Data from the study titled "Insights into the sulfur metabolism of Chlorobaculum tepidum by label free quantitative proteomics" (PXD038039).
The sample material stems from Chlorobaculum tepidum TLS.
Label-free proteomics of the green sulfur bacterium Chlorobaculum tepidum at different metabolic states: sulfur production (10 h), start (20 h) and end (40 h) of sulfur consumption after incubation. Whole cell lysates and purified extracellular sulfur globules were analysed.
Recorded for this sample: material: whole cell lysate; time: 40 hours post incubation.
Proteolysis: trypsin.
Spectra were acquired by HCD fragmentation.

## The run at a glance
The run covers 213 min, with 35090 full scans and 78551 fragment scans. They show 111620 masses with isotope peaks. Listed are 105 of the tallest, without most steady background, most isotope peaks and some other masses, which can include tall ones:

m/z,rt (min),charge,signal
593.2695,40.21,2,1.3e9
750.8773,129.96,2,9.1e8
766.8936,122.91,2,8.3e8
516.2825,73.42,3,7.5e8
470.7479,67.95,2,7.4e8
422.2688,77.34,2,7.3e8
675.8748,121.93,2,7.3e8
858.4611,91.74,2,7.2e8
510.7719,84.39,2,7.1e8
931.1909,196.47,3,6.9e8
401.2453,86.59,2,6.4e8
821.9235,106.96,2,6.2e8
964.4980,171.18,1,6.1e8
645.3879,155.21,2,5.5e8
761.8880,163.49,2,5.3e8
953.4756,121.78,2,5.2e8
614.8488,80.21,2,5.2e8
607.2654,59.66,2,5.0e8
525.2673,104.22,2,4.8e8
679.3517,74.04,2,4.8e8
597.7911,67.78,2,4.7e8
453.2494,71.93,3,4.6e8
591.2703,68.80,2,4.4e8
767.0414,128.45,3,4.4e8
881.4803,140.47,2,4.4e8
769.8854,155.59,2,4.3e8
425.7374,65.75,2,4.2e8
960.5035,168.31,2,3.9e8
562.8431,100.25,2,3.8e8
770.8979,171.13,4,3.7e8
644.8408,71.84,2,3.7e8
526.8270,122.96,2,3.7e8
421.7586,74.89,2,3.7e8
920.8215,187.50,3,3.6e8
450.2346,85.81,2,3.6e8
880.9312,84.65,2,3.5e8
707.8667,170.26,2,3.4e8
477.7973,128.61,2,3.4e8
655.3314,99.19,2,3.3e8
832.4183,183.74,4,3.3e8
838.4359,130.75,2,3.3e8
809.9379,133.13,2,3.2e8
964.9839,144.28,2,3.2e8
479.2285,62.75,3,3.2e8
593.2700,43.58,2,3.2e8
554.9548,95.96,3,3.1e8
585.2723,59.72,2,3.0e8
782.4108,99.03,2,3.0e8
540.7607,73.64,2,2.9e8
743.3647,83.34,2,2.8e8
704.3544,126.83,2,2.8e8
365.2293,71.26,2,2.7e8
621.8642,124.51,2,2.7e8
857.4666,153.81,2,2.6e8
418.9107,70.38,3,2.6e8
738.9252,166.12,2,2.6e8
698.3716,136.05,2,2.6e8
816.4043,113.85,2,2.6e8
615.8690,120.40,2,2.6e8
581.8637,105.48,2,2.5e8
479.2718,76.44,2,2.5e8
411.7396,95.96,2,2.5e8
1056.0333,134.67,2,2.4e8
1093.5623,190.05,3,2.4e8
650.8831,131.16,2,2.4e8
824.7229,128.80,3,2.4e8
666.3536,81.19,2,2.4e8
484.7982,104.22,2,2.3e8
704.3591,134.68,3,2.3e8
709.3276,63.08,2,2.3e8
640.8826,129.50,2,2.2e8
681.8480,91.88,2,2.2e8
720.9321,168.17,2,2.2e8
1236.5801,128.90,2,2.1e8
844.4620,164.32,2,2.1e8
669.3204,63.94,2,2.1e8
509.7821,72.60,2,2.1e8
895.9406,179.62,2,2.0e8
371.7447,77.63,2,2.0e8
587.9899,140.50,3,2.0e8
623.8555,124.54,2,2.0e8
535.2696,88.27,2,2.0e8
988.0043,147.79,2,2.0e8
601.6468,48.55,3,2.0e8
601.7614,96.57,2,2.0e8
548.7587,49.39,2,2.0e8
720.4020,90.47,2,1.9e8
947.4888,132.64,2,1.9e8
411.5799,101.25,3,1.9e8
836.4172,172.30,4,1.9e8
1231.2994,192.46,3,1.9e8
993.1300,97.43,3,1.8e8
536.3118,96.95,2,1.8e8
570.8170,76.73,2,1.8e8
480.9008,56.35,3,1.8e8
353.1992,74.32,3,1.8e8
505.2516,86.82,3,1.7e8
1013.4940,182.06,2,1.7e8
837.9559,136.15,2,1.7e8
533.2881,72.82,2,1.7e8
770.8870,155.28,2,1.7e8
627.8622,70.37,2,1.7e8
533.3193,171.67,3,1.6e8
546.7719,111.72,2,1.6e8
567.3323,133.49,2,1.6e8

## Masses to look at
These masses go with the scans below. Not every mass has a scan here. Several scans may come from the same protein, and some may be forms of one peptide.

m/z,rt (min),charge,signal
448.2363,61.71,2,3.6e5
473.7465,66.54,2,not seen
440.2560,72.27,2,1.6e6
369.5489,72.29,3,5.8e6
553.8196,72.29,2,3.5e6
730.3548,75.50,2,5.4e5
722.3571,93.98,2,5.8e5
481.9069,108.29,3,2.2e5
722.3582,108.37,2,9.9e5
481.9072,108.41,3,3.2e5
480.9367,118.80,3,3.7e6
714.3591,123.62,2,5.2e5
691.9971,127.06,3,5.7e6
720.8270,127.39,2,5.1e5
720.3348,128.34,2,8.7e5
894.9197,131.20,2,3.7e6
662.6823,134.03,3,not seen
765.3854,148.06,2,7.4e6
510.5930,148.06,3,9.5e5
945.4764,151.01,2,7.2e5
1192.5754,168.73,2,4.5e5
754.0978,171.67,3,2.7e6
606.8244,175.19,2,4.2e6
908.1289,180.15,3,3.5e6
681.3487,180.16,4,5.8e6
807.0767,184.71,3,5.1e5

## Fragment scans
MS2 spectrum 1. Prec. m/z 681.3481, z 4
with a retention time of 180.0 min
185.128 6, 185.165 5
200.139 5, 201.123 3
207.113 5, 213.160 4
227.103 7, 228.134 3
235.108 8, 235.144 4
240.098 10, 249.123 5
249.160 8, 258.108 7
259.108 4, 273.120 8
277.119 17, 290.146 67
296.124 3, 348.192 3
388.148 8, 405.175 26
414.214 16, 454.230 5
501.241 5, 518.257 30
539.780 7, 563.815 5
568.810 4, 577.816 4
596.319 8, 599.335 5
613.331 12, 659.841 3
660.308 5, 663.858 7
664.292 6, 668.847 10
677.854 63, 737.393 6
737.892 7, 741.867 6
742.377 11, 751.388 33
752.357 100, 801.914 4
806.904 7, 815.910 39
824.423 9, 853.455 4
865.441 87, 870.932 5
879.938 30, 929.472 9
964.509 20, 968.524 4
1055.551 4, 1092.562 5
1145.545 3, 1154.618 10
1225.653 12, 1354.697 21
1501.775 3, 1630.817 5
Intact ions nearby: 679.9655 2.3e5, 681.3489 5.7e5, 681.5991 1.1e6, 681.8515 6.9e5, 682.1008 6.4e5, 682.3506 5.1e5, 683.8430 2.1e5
Call: LYHSLKPESVAEFEQVLAYLDDR, 0.99
From: Histidine--tRNA ligase (hisS, Q8KFT6)
Labelled peaks: 290.146: y2, 405.175: y3, 518.257: y4, 752.357: y6, 865.441: y7, 964.509: y8, 1092.562: y9, 414.214: b3, 501.241: b4, 968.524: b8, 1055.551: b9, 1154.618: b10, 577.816: b10^2, 1225.653: b11, 613.331: b11^2, 1354.697: b12, 677.854: b12^2, 1501.775: b13, 751.388: b13^2, 1630.817: b14, 815.910: b14^2, 879.938: b15^2, 929.472: b16^2, 273.120: y2-NH3, 388.148: y3-NH3, 664.292: y5-NH3, 596.319: b5-H2O, 568.810: b10-H2O^2, 668.847: b12-H2O^2, 742.377: b13-H2O^2, 806.904: b14-H2O^2, 870.932: b15-H2O^2, 249.160: a2, 185.128: int LA, 185.165: int VL-CO, 200.139: int QV-CO, 201.123: int SL, 207.113: int AY-CO, 213.160: int VL, 227.103: int PE, 228.134: int QV, 235.108: int AY, 240.098: int EQ-H2O, 249.123: int EF-CO, 258.108: int EQ, 259.108: int EF-H2O, 277.119: int EF, 348.192: int LAY

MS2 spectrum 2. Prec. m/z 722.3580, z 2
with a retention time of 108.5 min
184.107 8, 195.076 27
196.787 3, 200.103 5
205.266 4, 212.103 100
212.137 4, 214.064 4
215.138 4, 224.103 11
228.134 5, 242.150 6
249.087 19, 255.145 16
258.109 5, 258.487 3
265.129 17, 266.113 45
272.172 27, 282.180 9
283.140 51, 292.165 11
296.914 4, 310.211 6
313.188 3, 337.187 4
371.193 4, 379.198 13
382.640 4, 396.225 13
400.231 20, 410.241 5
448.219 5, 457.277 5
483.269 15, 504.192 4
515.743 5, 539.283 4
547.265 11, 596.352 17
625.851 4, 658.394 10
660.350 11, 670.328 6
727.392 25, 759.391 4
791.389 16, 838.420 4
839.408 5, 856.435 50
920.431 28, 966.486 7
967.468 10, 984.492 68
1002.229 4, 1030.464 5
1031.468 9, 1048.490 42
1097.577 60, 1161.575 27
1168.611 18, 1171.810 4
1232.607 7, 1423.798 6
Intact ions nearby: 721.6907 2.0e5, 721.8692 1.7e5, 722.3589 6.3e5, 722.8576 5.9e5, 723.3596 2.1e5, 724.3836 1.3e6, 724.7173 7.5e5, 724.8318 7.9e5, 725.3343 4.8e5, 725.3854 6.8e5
Call: NPALQEMIM[Oxidation]GAPR, 0.99
From: Histidine--tRNA ligase (hisS, Q8KFT6)
Labelled peaks: 272.172: y2, 400.231: y4, 547.265: y5, 660.350: y6, 791.389: y7, 920.431: y8, 1048.490: y9, 1161.575: y10, 1232.607: y11, 212.103: b2, 283.140: b3, 396.225: b4, 483.269: y5-CH4SO, 596.352: y6-CH4SO, 727.392: y7-CH4SO, 856.435: y8-CH4SO, 984.492: y9-CH4SO, 1031.468: y9-NH3, 515.743: y9-H2O^2, 1097.577: y10-CH4SO, 1168.611: y11-CH4SO, 195.076: b2-NH3, 265.129: b3-H2O, 266.113: b3-NH3, 379.198: b4-NH3, 184.107: a2, 255.145: a3, 242.150: int LQ, 258.109: int QE, 282.180: int PAL, 313.188: int ALQ, 371.193: int LQE, 410.241: int PALQ, 539.283: int PALQE

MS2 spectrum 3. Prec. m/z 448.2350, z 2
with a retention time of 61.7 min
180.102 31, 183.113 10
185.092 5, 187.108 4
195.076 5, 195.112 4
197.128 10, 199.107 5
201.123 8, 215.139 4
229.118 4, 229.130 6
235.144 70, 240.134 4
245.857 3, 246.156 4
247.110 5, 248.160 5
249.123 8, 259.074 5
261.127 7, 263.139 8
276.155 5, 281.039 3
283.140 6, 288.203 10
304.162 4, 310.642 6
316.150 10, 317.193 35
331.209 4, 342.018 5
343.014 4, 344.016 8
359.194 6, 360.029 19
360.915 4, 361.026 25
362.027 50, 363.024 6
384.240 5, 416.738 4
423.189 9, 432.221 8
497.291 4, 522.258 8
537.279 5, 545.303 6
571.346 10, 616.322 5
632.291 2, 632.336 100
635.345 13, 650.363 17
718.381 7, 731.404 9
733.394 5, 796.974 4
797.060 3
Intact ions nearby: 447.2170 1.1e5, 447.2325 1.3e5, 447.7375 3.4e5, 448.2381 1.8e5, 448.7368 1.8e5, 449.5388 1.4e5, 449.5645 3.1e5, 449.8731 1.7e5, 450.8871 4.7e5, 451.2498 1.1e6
Call: LM[Oxidation]IVM[Oxidation]EK, 0.85
From: Histidine--tRNA ligase (hisS, Q8KFT6)
Labelled peaks: 276.155: y2, 423.189: y3, 522.258: y4, 635.345: y5, 261.127: b2, 359.194: y3-CH4SO, 571.346: y5-CH4SO, 718.381: y6-CH4SO, 197.128: b2-CH4SO
Probable second peptide in the scan: YVSLDAAR (2+, m/z 447.74): 246.156: y2, 263.139: b2, 317.193: y3, 432.221: y4, 545.303: y5, 632.336: y6, 731.404: y7

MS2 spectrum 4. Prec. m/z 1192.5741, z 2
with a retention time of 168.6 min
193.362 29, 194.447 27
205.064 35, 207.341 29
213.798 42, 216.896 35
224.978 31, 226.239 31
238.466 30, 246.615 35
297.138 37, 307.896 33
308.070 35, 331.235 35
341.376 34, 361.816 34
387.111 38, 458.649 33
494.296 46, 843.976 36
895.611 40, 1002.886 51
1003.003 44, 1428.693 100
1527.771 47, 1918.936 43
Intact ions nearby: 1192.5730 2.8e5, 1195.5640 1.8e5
Call: M[Oxidation]GSAYALFVGQSEFESGIYALK, 0.60
From: Histidine--tRNA ligase (hisS, Q8KFT6), if the peptide is right
Labelled peaks: 331.235: y3, 494.296: y4, 1428.693: y13, 1527.771: y14, 205.064: b2, 1003.003: y18-NH3^2

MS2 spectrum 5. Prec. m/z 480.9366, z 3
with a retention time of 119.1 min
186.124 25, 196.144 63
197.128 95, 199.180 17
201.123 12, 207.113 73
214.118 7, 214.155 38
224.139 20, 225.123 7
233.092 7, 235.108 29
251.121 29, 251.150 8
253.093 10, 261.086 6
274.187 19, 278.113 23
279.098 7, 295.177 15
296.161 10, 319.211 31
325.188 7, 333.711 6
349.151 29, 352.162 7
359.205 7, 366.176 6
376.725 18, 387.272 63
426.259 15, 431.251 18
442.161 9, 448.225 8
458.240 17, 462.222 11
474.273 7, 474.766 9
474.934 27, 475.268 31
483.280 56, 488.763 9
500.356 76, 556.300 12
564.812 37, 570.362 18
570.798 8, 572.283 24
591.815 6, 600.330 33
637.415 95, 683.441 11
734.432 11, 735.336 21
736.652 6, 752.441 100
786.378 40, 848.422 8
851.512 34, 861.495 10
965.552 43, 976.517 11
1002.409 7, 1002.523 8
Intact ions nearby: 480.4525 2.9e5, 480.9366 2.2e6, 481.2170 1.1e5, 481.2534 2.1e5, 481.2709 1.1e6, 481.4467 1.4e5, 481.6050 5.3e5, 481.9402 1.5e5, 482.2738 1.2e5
Call: QIAYNVDHLLVR, 0.99
From: Histidine--tRNA ligase (hisS, Q8KFT6)
Labelled peaks: 274.187: y2, 387.272: y3, 500.356: y4, 637.415: y5, 319.211: y5^2, 752.441: y6, 376.725: y6^2, 851.512: y7, 426.259: y7^2, 965.552: y8, 483.280: y8^2, 564.812: y9^2, 600.330: y10^2, 734.432: y6-H2O, 474.273: y8-H2O^2, 474.766: y8-NH3^2, 556.300: y9-NH3^2, 591.815: y10-NH3^2, 224.139: b2-H2O, 225.123: b2-NH3, 295.177: b3-H2O, 296.161: b3-NH3, 458.240: b4-H2O, 572.283: b5-H2O, 786.378: b7-H2O, 462.222: b8-H2O^2, 214.155: a2, 474.934: parent-H2O^3, 186.124: int NV-CO, 207.113: int AY-CO, 214.118: int NV, 235.108: int AY, 251.150: int HL, 253.093: int DH, 278.113: int YN, 349.151: int AYN, 352.162: int VDH, 366.176: int DHL, 475.268: parent-H2O^3 13C

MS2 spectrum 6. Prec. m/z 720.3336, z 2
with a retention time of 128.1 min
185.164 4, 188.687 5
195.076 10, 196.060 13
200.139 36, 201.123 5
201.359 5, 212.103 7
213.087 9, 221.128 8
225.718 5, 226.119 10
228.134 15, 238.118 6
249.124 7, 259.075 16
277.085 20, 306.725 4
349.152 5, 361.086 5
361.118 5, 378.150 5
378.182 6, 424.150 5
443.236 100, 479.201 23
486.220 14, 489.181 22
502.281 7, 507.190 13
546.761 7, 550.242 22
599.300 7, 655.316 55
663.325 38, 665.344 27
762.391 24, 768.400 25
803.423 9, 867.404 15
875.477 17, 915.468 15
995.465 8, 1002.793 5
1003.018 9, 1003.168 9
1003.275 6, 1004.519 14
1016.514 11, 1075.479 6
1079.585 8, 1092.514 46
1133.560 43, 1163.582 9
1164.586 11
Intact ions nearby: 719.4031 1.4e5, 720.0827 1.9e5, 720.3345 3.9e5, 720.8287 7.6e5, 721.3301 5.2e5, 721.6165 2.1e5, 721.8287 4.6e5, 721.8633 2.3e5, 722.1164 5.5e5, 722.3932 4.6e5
Call: EM[Oxidation]FTFLPDPNGR, 0.99
From: Histidine--tRNA ligase (hisS, Q8KFT6)
Labelled peaks: 443.236: y4, 655.316: y6, 768.400: y7, 915.468: y8, 1016.514: y9, 1163.582: y10, 277.085: b2, 424.150: b3, 213.087: b2-CH4SO, 259.075: b2-H2O, 507.190: b4-H2O, 1164.586: y10 13C

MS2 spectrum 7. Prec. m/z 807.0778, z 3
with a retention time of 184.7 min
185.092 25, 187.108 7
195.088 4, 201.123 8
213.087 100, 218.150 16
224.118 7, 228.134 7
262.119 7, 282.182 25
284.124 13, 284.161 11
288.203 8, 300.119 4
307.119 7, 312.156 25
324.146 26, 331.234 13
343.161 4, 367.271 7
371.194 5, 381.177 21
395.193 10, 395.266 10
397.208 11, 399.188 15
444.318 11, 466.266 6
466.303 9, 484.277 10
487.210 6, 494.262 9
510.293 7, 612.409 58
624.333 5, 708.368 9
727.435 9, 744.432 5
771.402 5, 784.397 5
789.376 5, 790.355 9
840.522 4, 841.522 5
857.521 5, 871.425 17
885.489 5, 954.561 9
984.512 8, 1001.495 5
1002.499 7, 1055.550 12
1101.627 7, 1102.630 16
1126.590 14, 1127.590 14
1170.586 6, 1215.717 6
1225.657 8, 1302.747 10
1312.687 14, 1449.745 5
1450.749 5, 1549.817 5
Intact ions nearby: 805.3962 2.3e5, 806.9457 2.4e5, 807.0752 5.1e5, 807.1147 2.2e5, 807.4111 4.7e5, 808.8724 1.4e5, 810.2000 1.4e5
Call: WHYVEGVVHSVAALYGFSEIR, 0.99
From: Histidine--tRNA ligase (hisS, Q8KFT6)
Labelled peaks: 288.203: y2, 708.368: y6, 984.512: y8, 1055.550: y9, 1126.590: y10, 1225.657: y11, 1312.687: y12, 1449.745: y13, 324.146: b2, 487.210: b3, 1127.590: y10 13C, 1450.749: y13 13C

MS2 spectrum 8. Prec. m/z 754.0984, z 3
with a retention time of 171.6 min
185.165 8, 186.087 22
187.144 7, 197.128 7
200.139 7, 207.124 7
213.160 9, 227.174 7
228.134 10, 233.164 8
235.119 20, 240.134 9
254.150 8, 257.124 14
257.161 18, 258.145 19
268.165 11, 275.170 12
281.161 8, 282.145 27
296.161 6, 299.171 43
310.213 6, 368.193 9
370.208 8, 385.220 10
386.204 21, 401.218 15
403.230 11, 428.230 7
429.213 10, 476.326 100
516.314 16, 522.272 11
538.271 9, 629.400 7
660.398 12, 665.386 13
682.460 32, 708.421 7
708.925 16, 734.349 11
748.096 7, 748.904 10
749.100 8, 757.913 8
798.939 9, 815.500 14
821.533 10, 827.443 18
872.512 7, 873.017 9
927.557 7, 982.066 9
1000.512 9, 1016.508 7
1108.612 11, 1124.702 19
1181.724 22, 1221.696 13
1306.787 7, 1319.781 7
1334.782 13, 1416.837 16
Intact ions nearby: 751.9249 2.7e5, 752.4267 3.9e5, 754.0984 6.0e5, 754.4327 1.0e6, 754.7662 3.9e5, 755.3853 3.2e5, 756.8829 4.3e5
Call: QGLFATLNPHGPLVSVIIQQK, 0.99
From: Histidine--tRNA ligase (hisS, Q8KFT6)
Labelled peaks: 275.170: y2, 403.230: y3, 516.314: y4, 629.400: y5, 815.500: y7, 1124.702: y10, 1181.724: y11, 708.421: y13^2, 872.512: y16^2, 186.087: b2, 299.171: b3, 257.161: y2-H2O, 258.145: y2-NH3, 385.220: y3-H2O, 386.204: y3-NH3, 281.161: b3-H2O, 282.145: b3-NH3, 428.230: b4-H2O, 429.213: b4-NH3, 827.443: b8-H2O, 757.913: b15-H2O^2, 748.096: parent-H2O^3, 268.165: int GPL, 310.213: int PLV, 370.208: int IQQ, 873.017: y16^2 13C

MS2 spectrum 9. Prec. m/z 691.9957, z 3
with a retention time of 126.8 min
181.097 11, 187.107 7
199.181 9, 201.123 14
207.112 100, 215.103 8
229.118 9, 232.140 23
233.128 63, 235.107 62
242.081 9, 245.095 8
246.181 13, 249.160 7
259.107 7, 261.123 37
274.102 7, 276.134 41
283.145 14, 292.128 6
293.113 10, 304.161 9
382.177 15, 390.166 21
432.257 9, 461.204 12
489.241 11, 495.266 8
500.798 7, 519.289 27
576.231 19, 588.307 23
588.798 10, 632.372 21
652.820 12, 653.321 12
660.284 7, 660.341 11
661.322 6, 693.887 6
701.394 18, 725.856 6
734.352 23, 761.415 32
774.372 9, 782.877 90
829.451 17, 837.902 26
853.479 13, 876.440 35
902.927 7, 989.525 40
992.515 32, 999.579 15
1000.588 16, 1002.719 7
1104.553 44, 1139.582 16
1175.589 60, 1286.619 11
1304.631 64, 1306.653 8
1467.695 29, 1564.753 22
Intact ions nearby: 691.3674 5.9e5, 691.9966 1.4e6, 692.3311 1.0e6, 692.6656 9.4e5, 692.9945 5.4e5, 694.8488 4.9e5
Call: AYFQPYEADLDELSKER, 0.99
From: Histidine--tRNA ligase (hisS, Q8KFT6)
Labelled peaks: 304.161: y2, 432.257: y3, 519.289: y4, 632.372: y5, 761.415: y6, 876.440: y7, 989.525: y8, 495.266: y8^2, 1104.553: y9, 1175.589: y10, 1304.631: y11, 652.820: y11^2, 1467.695: y12, 734.352: y12^2, 1564.753: y13, 782.877: y13^2, 235.107: b2, 382.177: b3, 1286.619: y11-H2O, 837.902: y14-H2O^2, 207.112: a2, 201.123: int LS, 229.118: int DL, 233.128: int PY-CO, 261.123: int PY, 276.134: int FQ, 293.113: int YE, 390.166: int PYE, 461.204: int PYEA, 576.231: int PYEAD, 653.321: y11^2 13C
Probable second peptide in the scan: M[Oxidation]PFYQIVAADGR (2+, m/z 692.34): 232.140: y2, 245.095: b2, 489.241: y5, 588.307: y6, 701.394: y7, 829.451: y8, 992.515: y9, 1139.582: y10

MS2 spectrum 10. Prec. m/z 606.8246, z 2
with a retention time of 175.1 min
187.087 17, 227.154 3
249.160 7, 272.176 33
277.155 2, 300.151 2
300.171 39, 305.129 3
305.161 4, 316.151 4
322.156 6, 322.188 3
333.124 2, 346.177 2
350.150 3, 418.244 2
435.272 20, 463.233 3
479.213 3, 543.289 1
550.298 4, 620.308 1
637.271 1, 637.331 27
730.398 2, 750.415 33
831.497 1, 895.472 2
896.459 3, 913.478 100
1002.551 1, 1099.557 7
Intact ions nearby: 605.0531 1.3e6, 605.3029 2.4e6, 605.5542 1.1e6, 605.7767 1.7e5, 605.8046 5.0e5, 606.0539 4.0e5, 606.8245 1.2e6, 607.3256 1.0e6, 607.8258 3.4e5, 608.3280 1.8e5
Call: LWYISDLFR, 0.99
From: Histidine--tRNA ligase (hisS, Q8KFT6)
Labelled peaks: 322.188: y2, 435.272: y3, 550.298: y4, 637.331: y5, 750.415: y6, 913.478: y7, 1099.557: y8, 300.171: b2, 463.233: b3, 305.161: y2-NH3, 418.244: y3-NH3, 620.308: y5-NH3, 895.472: y7-H2O, 896.459: y7-NH3, 272.176: a2, 249.160: int YI-CO, 277.155: int YI, 316.151: int ISD, 322.156: int WY-CO, 350.150: int WY, 479.213: int YISD

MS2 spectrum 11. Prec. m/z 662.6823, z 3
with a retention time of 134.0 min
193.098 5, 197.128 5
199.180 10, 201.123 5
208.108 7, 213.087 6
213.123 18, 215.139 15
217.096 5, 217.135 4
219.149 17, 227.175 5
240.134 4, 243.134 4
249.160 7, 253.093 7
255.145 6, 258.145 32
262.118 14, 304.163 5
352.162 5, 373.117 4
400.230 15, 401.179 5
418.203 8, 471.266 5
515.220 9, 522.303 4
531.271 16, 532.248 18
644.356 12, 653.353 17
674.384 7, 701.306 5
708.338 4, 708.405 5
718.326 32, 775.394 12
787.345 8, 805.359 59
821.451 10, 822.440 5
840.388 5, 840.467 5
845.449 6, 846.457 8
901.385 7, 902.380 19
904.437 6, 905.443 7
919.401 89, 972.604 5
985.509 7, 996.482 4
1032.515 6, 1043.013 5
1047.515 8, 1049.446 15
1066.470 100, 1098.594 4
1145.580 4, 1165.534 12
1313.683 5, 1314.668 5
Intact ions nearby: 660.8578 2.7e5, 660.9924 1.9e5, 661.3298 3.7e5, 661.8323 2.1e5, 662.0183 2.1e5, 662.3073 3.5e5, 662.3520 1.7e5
Call: ILDSKNPALQEMIMGAPR picked at isotope +2, 0.95
From: Histidine--tRNA ligase (hisS, Q8KFT6)
Labelled peaks: 400.230: y4, 531.271: y5, 644.356: y6, 775.394: y7, 904.437: y8, 1145.580: y10, 227.175: b2, 255.145: y2-NH3, 821.451: b8-H2O, 822.440: b8-NH3, 199.180: a2, 905.443: y8 13C

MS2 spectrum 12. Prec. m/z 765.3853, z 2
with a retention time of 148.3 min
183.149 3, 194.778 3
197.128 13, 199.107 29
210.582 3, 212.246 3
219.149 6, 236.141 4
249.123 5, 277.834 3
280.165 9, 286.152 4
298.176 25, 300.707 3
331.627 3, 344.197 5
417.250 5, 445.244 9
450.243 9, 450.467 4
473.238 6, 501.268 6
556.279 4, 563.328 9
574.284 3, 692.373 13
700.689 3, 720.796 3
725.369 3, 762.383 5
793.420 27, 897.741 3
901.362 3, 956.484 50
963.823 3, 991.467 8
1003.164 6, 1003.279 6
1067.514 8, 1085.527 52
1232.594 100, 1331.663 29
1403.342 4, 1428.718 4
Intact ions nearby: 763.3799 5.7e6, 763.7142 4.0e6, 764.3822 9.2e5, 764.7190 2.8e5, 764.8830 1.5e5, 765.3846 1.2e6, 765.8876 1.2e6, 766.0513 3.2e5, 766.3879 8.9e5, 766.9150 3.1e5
Call: TPVFEYTELFQR, 0.99
From: Histidine--tRNA ligase (hisS, Q8KFT6)
Labelled peaks: 450.243: y3, 563.328: y4, 692.373: y5, 793.420: y6, 956.484: y7, 1085.527: y8, 1232.594: y9, 1331.663: y10, 1428.718: y11, 199.107: b2, 298.176: b3, 445.244: b4, 574.284: b5, 286.152: y2-NH3, 1067.514: y8-H2O, 280.165: b3-H2O, 556.279: b5-H2O, 417.250: a4, 197.128: int PV, 344.197: int PVF, 473.238: int PVFE

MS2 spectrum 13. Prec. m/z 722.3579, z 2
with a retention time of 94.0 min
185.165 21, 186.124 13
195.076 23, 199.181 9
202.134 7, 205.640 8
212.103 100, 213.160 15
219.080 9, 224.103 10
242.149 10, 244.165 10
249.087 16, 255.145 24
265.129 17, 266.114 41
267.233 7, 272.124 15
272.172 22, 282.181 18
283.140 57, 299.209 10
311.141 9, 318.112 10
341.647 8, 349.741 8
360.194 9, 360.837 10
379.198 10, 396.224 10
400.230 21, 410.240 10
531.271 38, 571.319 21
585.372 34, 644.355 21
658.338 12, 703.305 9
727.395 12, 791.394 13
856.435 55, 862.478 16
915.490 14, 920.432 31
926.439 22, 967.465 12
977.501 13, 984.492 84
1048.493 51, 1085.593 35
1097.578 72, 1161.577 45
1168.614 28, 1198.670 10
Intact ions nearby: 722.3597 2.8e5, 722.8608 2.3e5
Same precursor as scan 2, but 14 min earlier. A modification may sit on another residue here, which would move the fragments between the two sites. The peaks in common include scan 2's b3, b4, y2, y4, y7, y8, y9 and y10.
Call: NPALQEM[Oxidation]IMGAPR, 0.99
From: Histidine--tRNA ligase (hisS, Q8KFT6)
Labelled peaks: 272.172: y2, 400.230: y4, 531.271: y5, 644.355: y6, 791.394: y7, 920.432: y8, 1048.493: y9, 1161.577: y10, 212.103: b2, 283.140: b3, 396.224: b4, 727.395: y7-CH4SO, 856.435: y8-CH4SO, 984.492: y9-CH4SO, 1097.578: y10-CH4SO, 1168.614: y11-CH4SO, 195.076: b2-NH3, 265.129: b3-H2O, 266.114: b3-NH3, 379.198: b4-NH3, 255.145: a3, 242.149: int LQ, 282.181: int PAL, 410.240: int PALQ

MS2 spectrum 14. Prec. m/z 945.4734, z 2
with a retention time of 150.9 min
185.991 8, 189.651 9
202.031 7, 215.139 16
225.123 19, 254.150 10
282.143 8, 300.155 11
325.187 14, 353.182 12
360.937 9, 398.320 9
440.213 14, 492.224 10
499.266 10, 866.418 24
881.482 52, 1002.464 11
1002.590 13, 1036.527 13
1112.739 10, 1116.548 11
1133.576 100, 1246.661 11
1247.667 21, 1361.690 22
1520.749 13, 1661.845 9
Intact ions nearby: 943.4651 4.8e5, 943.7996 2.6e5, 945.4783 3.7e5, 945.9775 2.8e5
Call: ELGASADLPAVGFAVGMER, 0.90
From: Histidine--tRNA ligase (hisS, Q8KFT6)
Labelled peaks: 492.224: y4, 866.418: y8, 1036.527: y10, 1133.576: y11, 1246.661: y12, 1361.690: y13, 300.155: b3, 1116.548: y11-NH3, 225.123: b2-H2O, 282.143: b3-H2O, 353.182: b4-H2O, 440.213: b5-H2O, 215.139: a2, 325.187: int PAVG

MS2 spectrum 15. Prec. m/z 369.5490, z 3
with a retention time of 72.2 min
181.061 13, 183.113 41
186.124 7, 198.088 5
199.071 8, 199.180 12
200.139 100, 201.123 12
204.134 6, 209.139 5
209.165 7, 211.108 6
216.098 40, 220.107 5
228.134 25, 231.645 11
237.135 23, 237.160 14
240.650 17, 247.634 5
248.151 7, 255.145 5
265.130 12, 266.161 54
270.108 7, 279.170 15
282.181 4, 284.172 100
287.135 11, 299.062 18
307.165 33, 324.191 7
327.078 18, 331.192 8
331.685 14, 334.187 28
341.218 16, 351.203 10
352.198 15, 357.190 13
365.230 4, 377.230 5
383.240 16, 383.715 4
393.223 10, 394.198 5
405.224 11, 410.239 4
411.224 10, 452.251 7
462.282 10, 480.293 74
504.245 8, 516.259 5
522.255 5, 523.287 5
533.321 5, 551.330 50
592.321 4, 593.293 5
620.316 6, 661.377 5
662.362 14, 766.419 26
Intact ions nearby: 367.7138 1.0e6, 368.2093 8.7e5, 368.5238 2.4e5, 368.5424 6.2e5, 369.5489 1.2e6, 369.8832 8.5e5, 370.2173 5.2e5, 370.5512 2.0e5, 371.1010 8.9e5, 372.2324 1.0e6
Call: NLLSQAPVHK, 0.99
From: Histidine--tRNA ligase (hisS, Q8KFT6)
Labelled peaks: 284.172: y2, 383.240: y3, 480.293: y4, 240.650: y4^2, 551.330: y5, 766.419: y7, 383.715: y7^2, 228.134: b2, 341.218: b3, 266.161: y2-H2O, 365.230: y3-H2O, 462.282: y4-H2O, 662.362: y6-NH3, 331.685: y6-NH3^2, 211.108: b2-NH3, 324.191: b3-NH3, 410.239: b4-H2O, 411.224: b4-NH3, 200.139: a2, 183.113: int LS-H2O, 198.088: int SQ-H2O, 201.123: int LS, 209.139: int VH-CO, 216.098: int SQ, 237.135: int VH, 287.135: int SQA, 334.187: int PVH, 405.224: int APVH

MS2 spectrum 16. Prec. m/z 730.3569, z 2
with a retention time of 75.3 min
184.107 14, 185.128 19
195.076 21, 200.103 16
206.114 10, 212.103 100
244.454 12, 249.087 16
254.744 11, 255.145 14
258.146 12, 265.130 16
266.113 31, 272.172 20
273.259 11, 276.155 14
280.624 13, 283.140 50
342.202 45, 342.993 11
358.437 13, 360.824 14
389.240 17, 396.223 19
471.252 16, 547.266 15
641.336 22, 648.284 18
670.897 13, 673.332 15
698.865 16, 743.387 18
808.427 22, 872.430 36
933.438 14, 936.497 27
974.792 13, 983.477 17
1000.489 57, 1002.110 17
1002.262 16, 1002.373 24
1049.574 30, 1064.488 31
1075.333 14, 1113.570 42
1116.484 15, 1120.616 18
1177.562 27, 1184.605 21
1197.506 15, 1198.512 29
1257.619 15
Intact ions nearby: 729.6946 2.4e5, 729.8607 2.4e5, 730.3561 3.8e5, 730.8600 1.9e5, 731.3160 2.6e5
Compared with scan 2, the neutral mass is about 16.00 Da heavier. Recurring here: that scan's b2, b3, b4, y2 and y5. Shifted by that mass: that scan's y9 to 1064.488, y10 to 1177.562.
Call: NPALQEM[Oxidation]IM[Oxidation]GAPR, 0.99
From: Histidine--tRNA ligase (hisS, Q8KFT6)
Labelled peaks: 272.172: y2, 547.266: y5, 1064.488: y9, 1177.562: y10, 673.332: y12^2, 212.103: b2, 283.140: b3, 396.223: b4, 743.387: y7-CH4SO, 872.430: y8-CH4SO, 1000.489: y9-CH4SO, 1113.570: y10-CH4SO, 1184.605: y11-CH4SO, 641.336: y12-CH4SO^2, 195.076: b2-NH3, 265.130: b3-H2O, 266.113: b3-NH3, 184.107: a2, 255.145: a3

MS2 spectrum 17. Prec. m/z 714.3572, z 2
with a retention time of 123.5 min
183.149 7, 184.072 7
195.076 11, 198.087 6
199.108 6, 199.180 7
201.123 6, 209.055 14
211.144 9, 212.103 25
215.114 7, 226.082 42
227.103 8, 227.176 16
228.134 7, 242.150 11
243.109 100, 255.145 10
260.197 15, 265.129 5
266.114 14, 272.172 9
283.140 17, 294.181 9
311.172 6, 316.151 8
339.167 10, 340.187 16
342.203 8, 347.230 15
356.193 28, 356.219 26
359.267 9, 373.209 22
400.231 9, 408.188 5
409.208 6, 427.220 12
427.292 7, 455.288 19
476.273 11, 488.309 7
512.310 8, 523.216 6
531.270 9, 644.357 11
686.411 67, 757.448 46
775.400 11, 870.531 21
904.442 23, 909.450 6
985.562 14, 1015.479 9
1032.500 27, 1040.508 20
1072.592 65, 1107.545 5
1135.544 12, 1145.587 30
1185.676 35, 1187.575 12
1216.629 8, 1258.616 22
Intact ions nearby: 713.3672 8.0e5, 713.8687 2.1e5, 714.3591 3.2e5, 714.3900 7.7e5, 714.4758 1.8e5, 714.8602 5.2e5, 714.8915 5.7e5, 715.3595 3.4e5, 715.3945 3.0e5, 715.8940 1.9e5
Compared with scan 13, the neutral mass is about 16.00 Da lighter. Recurring here: that scan's b2, b3, y2, y4, y5 and y6. Moved by the same mass: scan 13's y7 to 775.400, y8 to 904.442, y9 to 1032.500, y10 to 1145.587.
Call: NPALQEMIMGAPR, 0.99
From: Histidine--tRNA ligase (hisS, Q8KFT6)
Labelled peaks: 272.172: y2, 400.231: y4, 531.270: y5, 644.357: y6, 775.400: y7, 904.442: y8, 1032.500: y9, 1145.587: y10, 1216.629: y11, 212.103: b2, 283.140: b3, 1015.479: y9-NH3, 195.076: b2-NH3, 265.129: b3-H2O, 266.114: b3-NH3, 255.145: a3
Probable second peptide in the scan: NQISDIAPLESLK (2+, m/z 714.39): 243.109: b2, 260.197: y2, 347.230: y3, 356.193: b3, 476.273: y4, 686.411: y6, 757.448: y7, 870.531: y8, 985.562: y9, 1072.592: y10, 1185.676: y11

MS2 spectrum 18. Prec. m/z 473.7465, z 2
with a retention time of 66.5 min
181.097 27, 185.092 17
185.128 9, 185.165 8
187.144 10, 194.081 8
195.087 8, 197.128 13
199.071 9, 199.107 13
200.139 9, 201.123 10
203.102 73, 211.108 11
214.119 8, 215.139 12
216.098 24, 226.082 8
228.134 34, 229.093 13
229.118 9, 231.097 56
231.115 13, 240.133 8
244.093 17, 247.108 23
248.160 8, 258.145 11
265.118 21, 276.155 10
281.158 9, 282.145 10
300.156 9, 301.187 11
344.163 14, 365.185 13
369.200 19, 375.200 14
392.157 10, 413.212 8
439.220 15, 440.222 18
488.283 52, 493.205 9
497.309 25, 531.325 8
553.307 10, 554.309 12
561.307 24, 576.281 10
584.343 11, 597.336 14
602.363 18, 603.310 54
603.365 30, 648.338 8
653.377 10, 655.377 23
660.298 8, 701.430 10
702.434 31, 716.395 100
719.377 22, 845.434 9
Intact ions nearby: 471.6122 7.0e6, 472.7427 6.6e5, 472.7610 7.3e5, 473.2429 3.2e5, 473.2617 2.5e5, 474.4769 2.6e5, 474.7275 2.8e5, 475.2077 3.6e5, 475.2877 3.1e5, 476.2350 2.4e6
Call: TEIDLAER, 0.99
From: Histidine--tRNA ligase (hisS, Q8KFT6)
Labelled peaks: 375.200: y3, 488.283: y4, 603.310: y5, 716.395: y6, 845.434: y7, 231.097: b2, 203.102: a2, 300.156: int DLA

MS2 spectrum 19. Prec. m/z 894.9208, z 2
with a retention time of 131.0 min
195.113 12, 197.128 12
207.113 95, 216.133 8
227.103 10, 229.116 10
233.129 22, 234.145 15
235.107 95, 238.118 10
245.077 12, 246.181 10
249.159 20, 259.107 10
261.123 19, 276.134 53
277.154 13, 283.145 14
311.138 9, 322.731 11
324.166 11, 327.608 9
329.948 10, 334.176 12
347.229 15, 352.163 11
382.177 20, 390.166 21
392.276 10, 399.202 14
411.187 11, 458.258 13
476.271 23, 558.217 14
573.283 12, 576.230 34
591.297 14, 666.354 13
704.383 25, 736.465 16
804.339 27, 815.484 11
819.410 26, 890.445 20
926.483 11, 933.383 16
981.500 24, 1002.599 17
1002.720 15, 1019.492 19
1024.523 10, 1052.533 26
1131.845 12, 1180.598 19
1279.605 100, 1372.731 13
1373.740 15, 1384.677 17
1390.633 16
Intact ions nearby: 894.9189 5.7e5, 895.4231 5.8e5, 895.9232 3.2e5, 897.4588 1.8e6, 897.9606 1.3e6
Relative to scan 9, this peptide measures about 285.14 Da lighter. The peaks in common include that scan's b2 and b3. Moved by the same mass: that scan's y4 to 234.145 (y2 here), y5 to 347.229 (y3 here), y6 to 476.271 (y4 here), y7 to 591.297 (y5 here), y8 to 704.383 (y6 here).
Call: AYFQPYEADLDELSK, 0.99
From: Histidine--tRNA ligase (hisS, Q8KFT6)
Labelled peaks: 234.145: y2, 347.229: y3, 476.271: y4, 591.297: y5, 704.383: y6, 819.410: y7, 890.445: y8, 1019.492: y9, 1279.605: y11, 235.107: b2, 382.177: b3, 216.133: y2-H2O, 458.258: y4-H2O, 573.283: y5-H2O, 1390.633: y12-NH3, 207.113: a2, 229.116: int DL, 233.129: int PY-CO, 245.077: int DE, 261.123: int PY, 276.134: int FQ, 283.145: int YF-CO, 311.138: int YF, 390.166: int PYE, 576.230: int PYEAD
Probable second peptide in the scan: LYGAGFQASDITGIYGR (2+, m/z 894.95): 277.154: b2, 334.176: b3, 666.354: y6, 981.500: y9, 1052.533: y10, 1180.598: y11, 1384.677: y13

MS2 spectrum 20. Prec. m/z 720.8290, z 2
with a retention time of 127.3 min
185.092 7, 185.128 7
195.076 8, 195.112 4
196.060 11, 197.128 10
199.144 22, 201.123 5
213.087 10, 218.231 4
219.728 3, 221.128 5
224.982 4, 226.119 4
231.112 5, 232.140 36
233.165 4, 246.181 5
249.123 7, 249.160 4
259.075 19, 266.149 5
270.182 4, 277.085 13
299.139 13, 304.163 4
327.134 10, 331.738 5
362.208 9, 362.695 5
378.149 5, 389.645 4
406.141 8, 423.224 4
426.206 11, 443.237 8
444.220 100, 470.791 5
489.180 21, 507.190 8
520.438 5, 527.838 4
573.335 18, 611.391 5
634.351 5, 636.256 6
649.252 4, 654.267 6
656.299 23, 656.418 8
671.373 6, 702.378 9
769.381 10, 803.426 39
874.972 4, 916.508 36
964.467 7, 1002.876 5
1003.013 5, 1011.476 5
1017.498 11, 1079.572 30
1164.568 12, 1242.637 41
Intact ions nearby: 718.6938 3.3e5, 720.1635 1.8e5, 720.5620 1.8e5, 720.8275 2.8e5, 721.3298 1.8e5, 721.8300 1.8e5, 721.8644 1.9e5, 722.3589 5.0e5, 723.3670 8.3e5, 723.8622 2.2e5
Compared with scan 6, the neutral mass is about 0.99 Da heavier. The peaks in common include that scan's b2. Shifted by that mass: that scan's y4 to 444.220, y6 to 656.299, y7 to 769.381, y9 to 1017.498, y10 to 1164.568.
Call: EM[Oxidation]FTFLPDPN[Deamidated]GR, 0.99
From: Histidine--tRNA ligase (hisS, Q8KFT6)
Labelled peaks: 232.140: y2, 444.220: y4, 656.299: y6, 769.381: y7, 1017.498: y9, 1164.568: y10, 277.085: b2, 426.206: y4-H2O, 213.087: b2-CH4SO, 259.075: b2-H2O, 406.141: b3-H2O, 507.190: b4-H2O, 362.208: int TFL, 423.224: int LPDP

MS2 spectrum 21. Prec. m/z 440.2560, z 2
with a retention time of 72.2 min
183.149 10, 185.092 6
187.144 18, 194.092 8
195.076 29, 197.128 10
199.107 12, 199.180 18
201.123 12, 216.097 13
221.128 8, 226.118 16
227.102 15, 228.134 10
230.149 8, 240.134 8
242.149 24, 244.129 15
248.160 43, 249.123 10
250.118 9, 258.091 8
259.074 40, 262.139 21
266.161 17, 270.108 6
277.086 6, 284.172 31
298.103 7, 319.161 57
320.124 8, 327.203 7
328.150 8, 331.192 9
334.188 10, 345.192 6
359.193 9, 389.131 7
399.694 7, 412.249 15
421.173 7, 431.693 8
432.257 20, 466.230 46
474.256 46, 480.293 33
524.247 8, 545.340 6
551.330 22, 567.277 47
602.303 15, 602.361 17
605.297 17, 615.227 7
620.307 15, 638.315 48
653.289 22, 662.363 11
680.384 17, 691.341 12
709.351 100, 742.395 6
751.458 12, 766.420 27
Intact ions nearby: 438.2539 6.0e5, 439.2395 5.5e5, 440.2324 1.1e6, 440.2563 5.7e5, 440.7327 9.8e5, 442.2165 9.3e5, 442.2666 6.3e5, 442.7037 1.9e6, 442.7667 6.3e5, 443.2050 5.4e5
Compared with scan 15, this peptide measures about 227.13 Da lighter. The two peak together, so the shorter may have broken off the longer in the ion source. Recurring here: that scan's y2, y4, y5 and y7.
Call: LSQAPVHK, 0.80
From: Histidine--tRNA ligase (hisS, Q8KFT6), if the peptide is right
Labelled peaks: 284.172: y2, 480.293: y4, 551.330: y5, 766.420: y7, 201.123: b2, 266.161: y2-H2O, 662.363: y6-NH3

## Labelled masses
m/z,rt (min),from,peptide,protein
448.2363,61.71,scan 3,LM[Oxidation]IVM[Oxidation]EK,hisS
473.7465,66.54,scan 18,TEIDLAER,hisS
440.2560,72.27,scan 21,LSQAPVHK (uncertain),"hisS, if the peptide is right"
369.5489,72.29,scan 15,NLLSQAPVHK,hisS
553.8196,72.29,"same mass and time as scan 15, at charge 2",NLLSQAPVHK,hisS
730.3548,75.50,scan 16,NPALQEM[Oxidation]IM[Oxidation]GAPR,hisS
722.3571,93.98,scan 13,NPALQEM[Oxidation]IMGAPR,hisS
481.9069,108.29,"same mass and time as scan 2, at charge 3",NPALQEMIM[Oxidation]GAPR,hisS
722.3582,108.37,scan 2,NPALQEMIM[Oxidation]GAPR,hisS
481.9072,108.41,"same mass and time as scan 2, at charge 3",NPALQEMIM[Oxidation]GAPR,hisS
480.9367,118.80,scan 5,QIAYNVDHLLVR,hisS
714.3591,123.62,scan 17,NPALQEMIMGAPR,hisS
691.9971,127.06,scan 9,AYFQPYEADLDELSKER,hisS
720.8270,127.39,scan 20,EM[Oxidation]FTFLPDPN[Deamidated]GR,hisS
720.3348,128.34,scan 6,EM[Oxidation]FTFLPDPNGR,hisS
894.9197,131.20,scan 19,AYFQPYEADLDELSK,hisS
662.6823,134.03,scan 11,ILDSKNPALQEMIMGAPR picked at isotope +2,hisS
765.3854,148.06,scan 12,TPVFEYTELFQR,hisS
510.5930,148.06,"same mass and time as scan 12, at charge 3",TPVFEYTELFQR,hisS
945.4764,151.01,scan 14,ELGASADLPAVGFAVGMER,hisS
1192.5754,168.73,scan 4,M[Oxidation]GSAYALFVGQSEFESGIYALK (uncertain),"hisS, if the peptide is right"
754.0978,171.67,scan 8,QGLFATLNPHGPLVSVIIQQK,hisS
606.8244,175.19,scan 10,LWYISDLFR,hisS
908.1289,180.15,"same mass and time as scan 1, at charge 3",LYHSLKPESVAEFEQVLAYLDDR,hisS
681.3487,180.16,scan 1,LYHSLKPESVAEFEQVLAYLDDR,hisS
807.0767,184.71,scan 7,WHYVEGVVHSVAALYGFSEIR,hisS

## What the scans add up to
- Scans 1, 2, 3, 5, 6, 7, 8, 9, 10, 11, 12, 13, 14, 15, 16, 17, 18, 19 and 20: 15 peptides of Histidine--tRNA ligase (hisS, Q8KFT6). These scans cover residues 21-53, 65-76, 96-114, 183-199, 207-259, 294-340 and 360-367 of its 430 residues. Scans 4 and 21 may belong here too.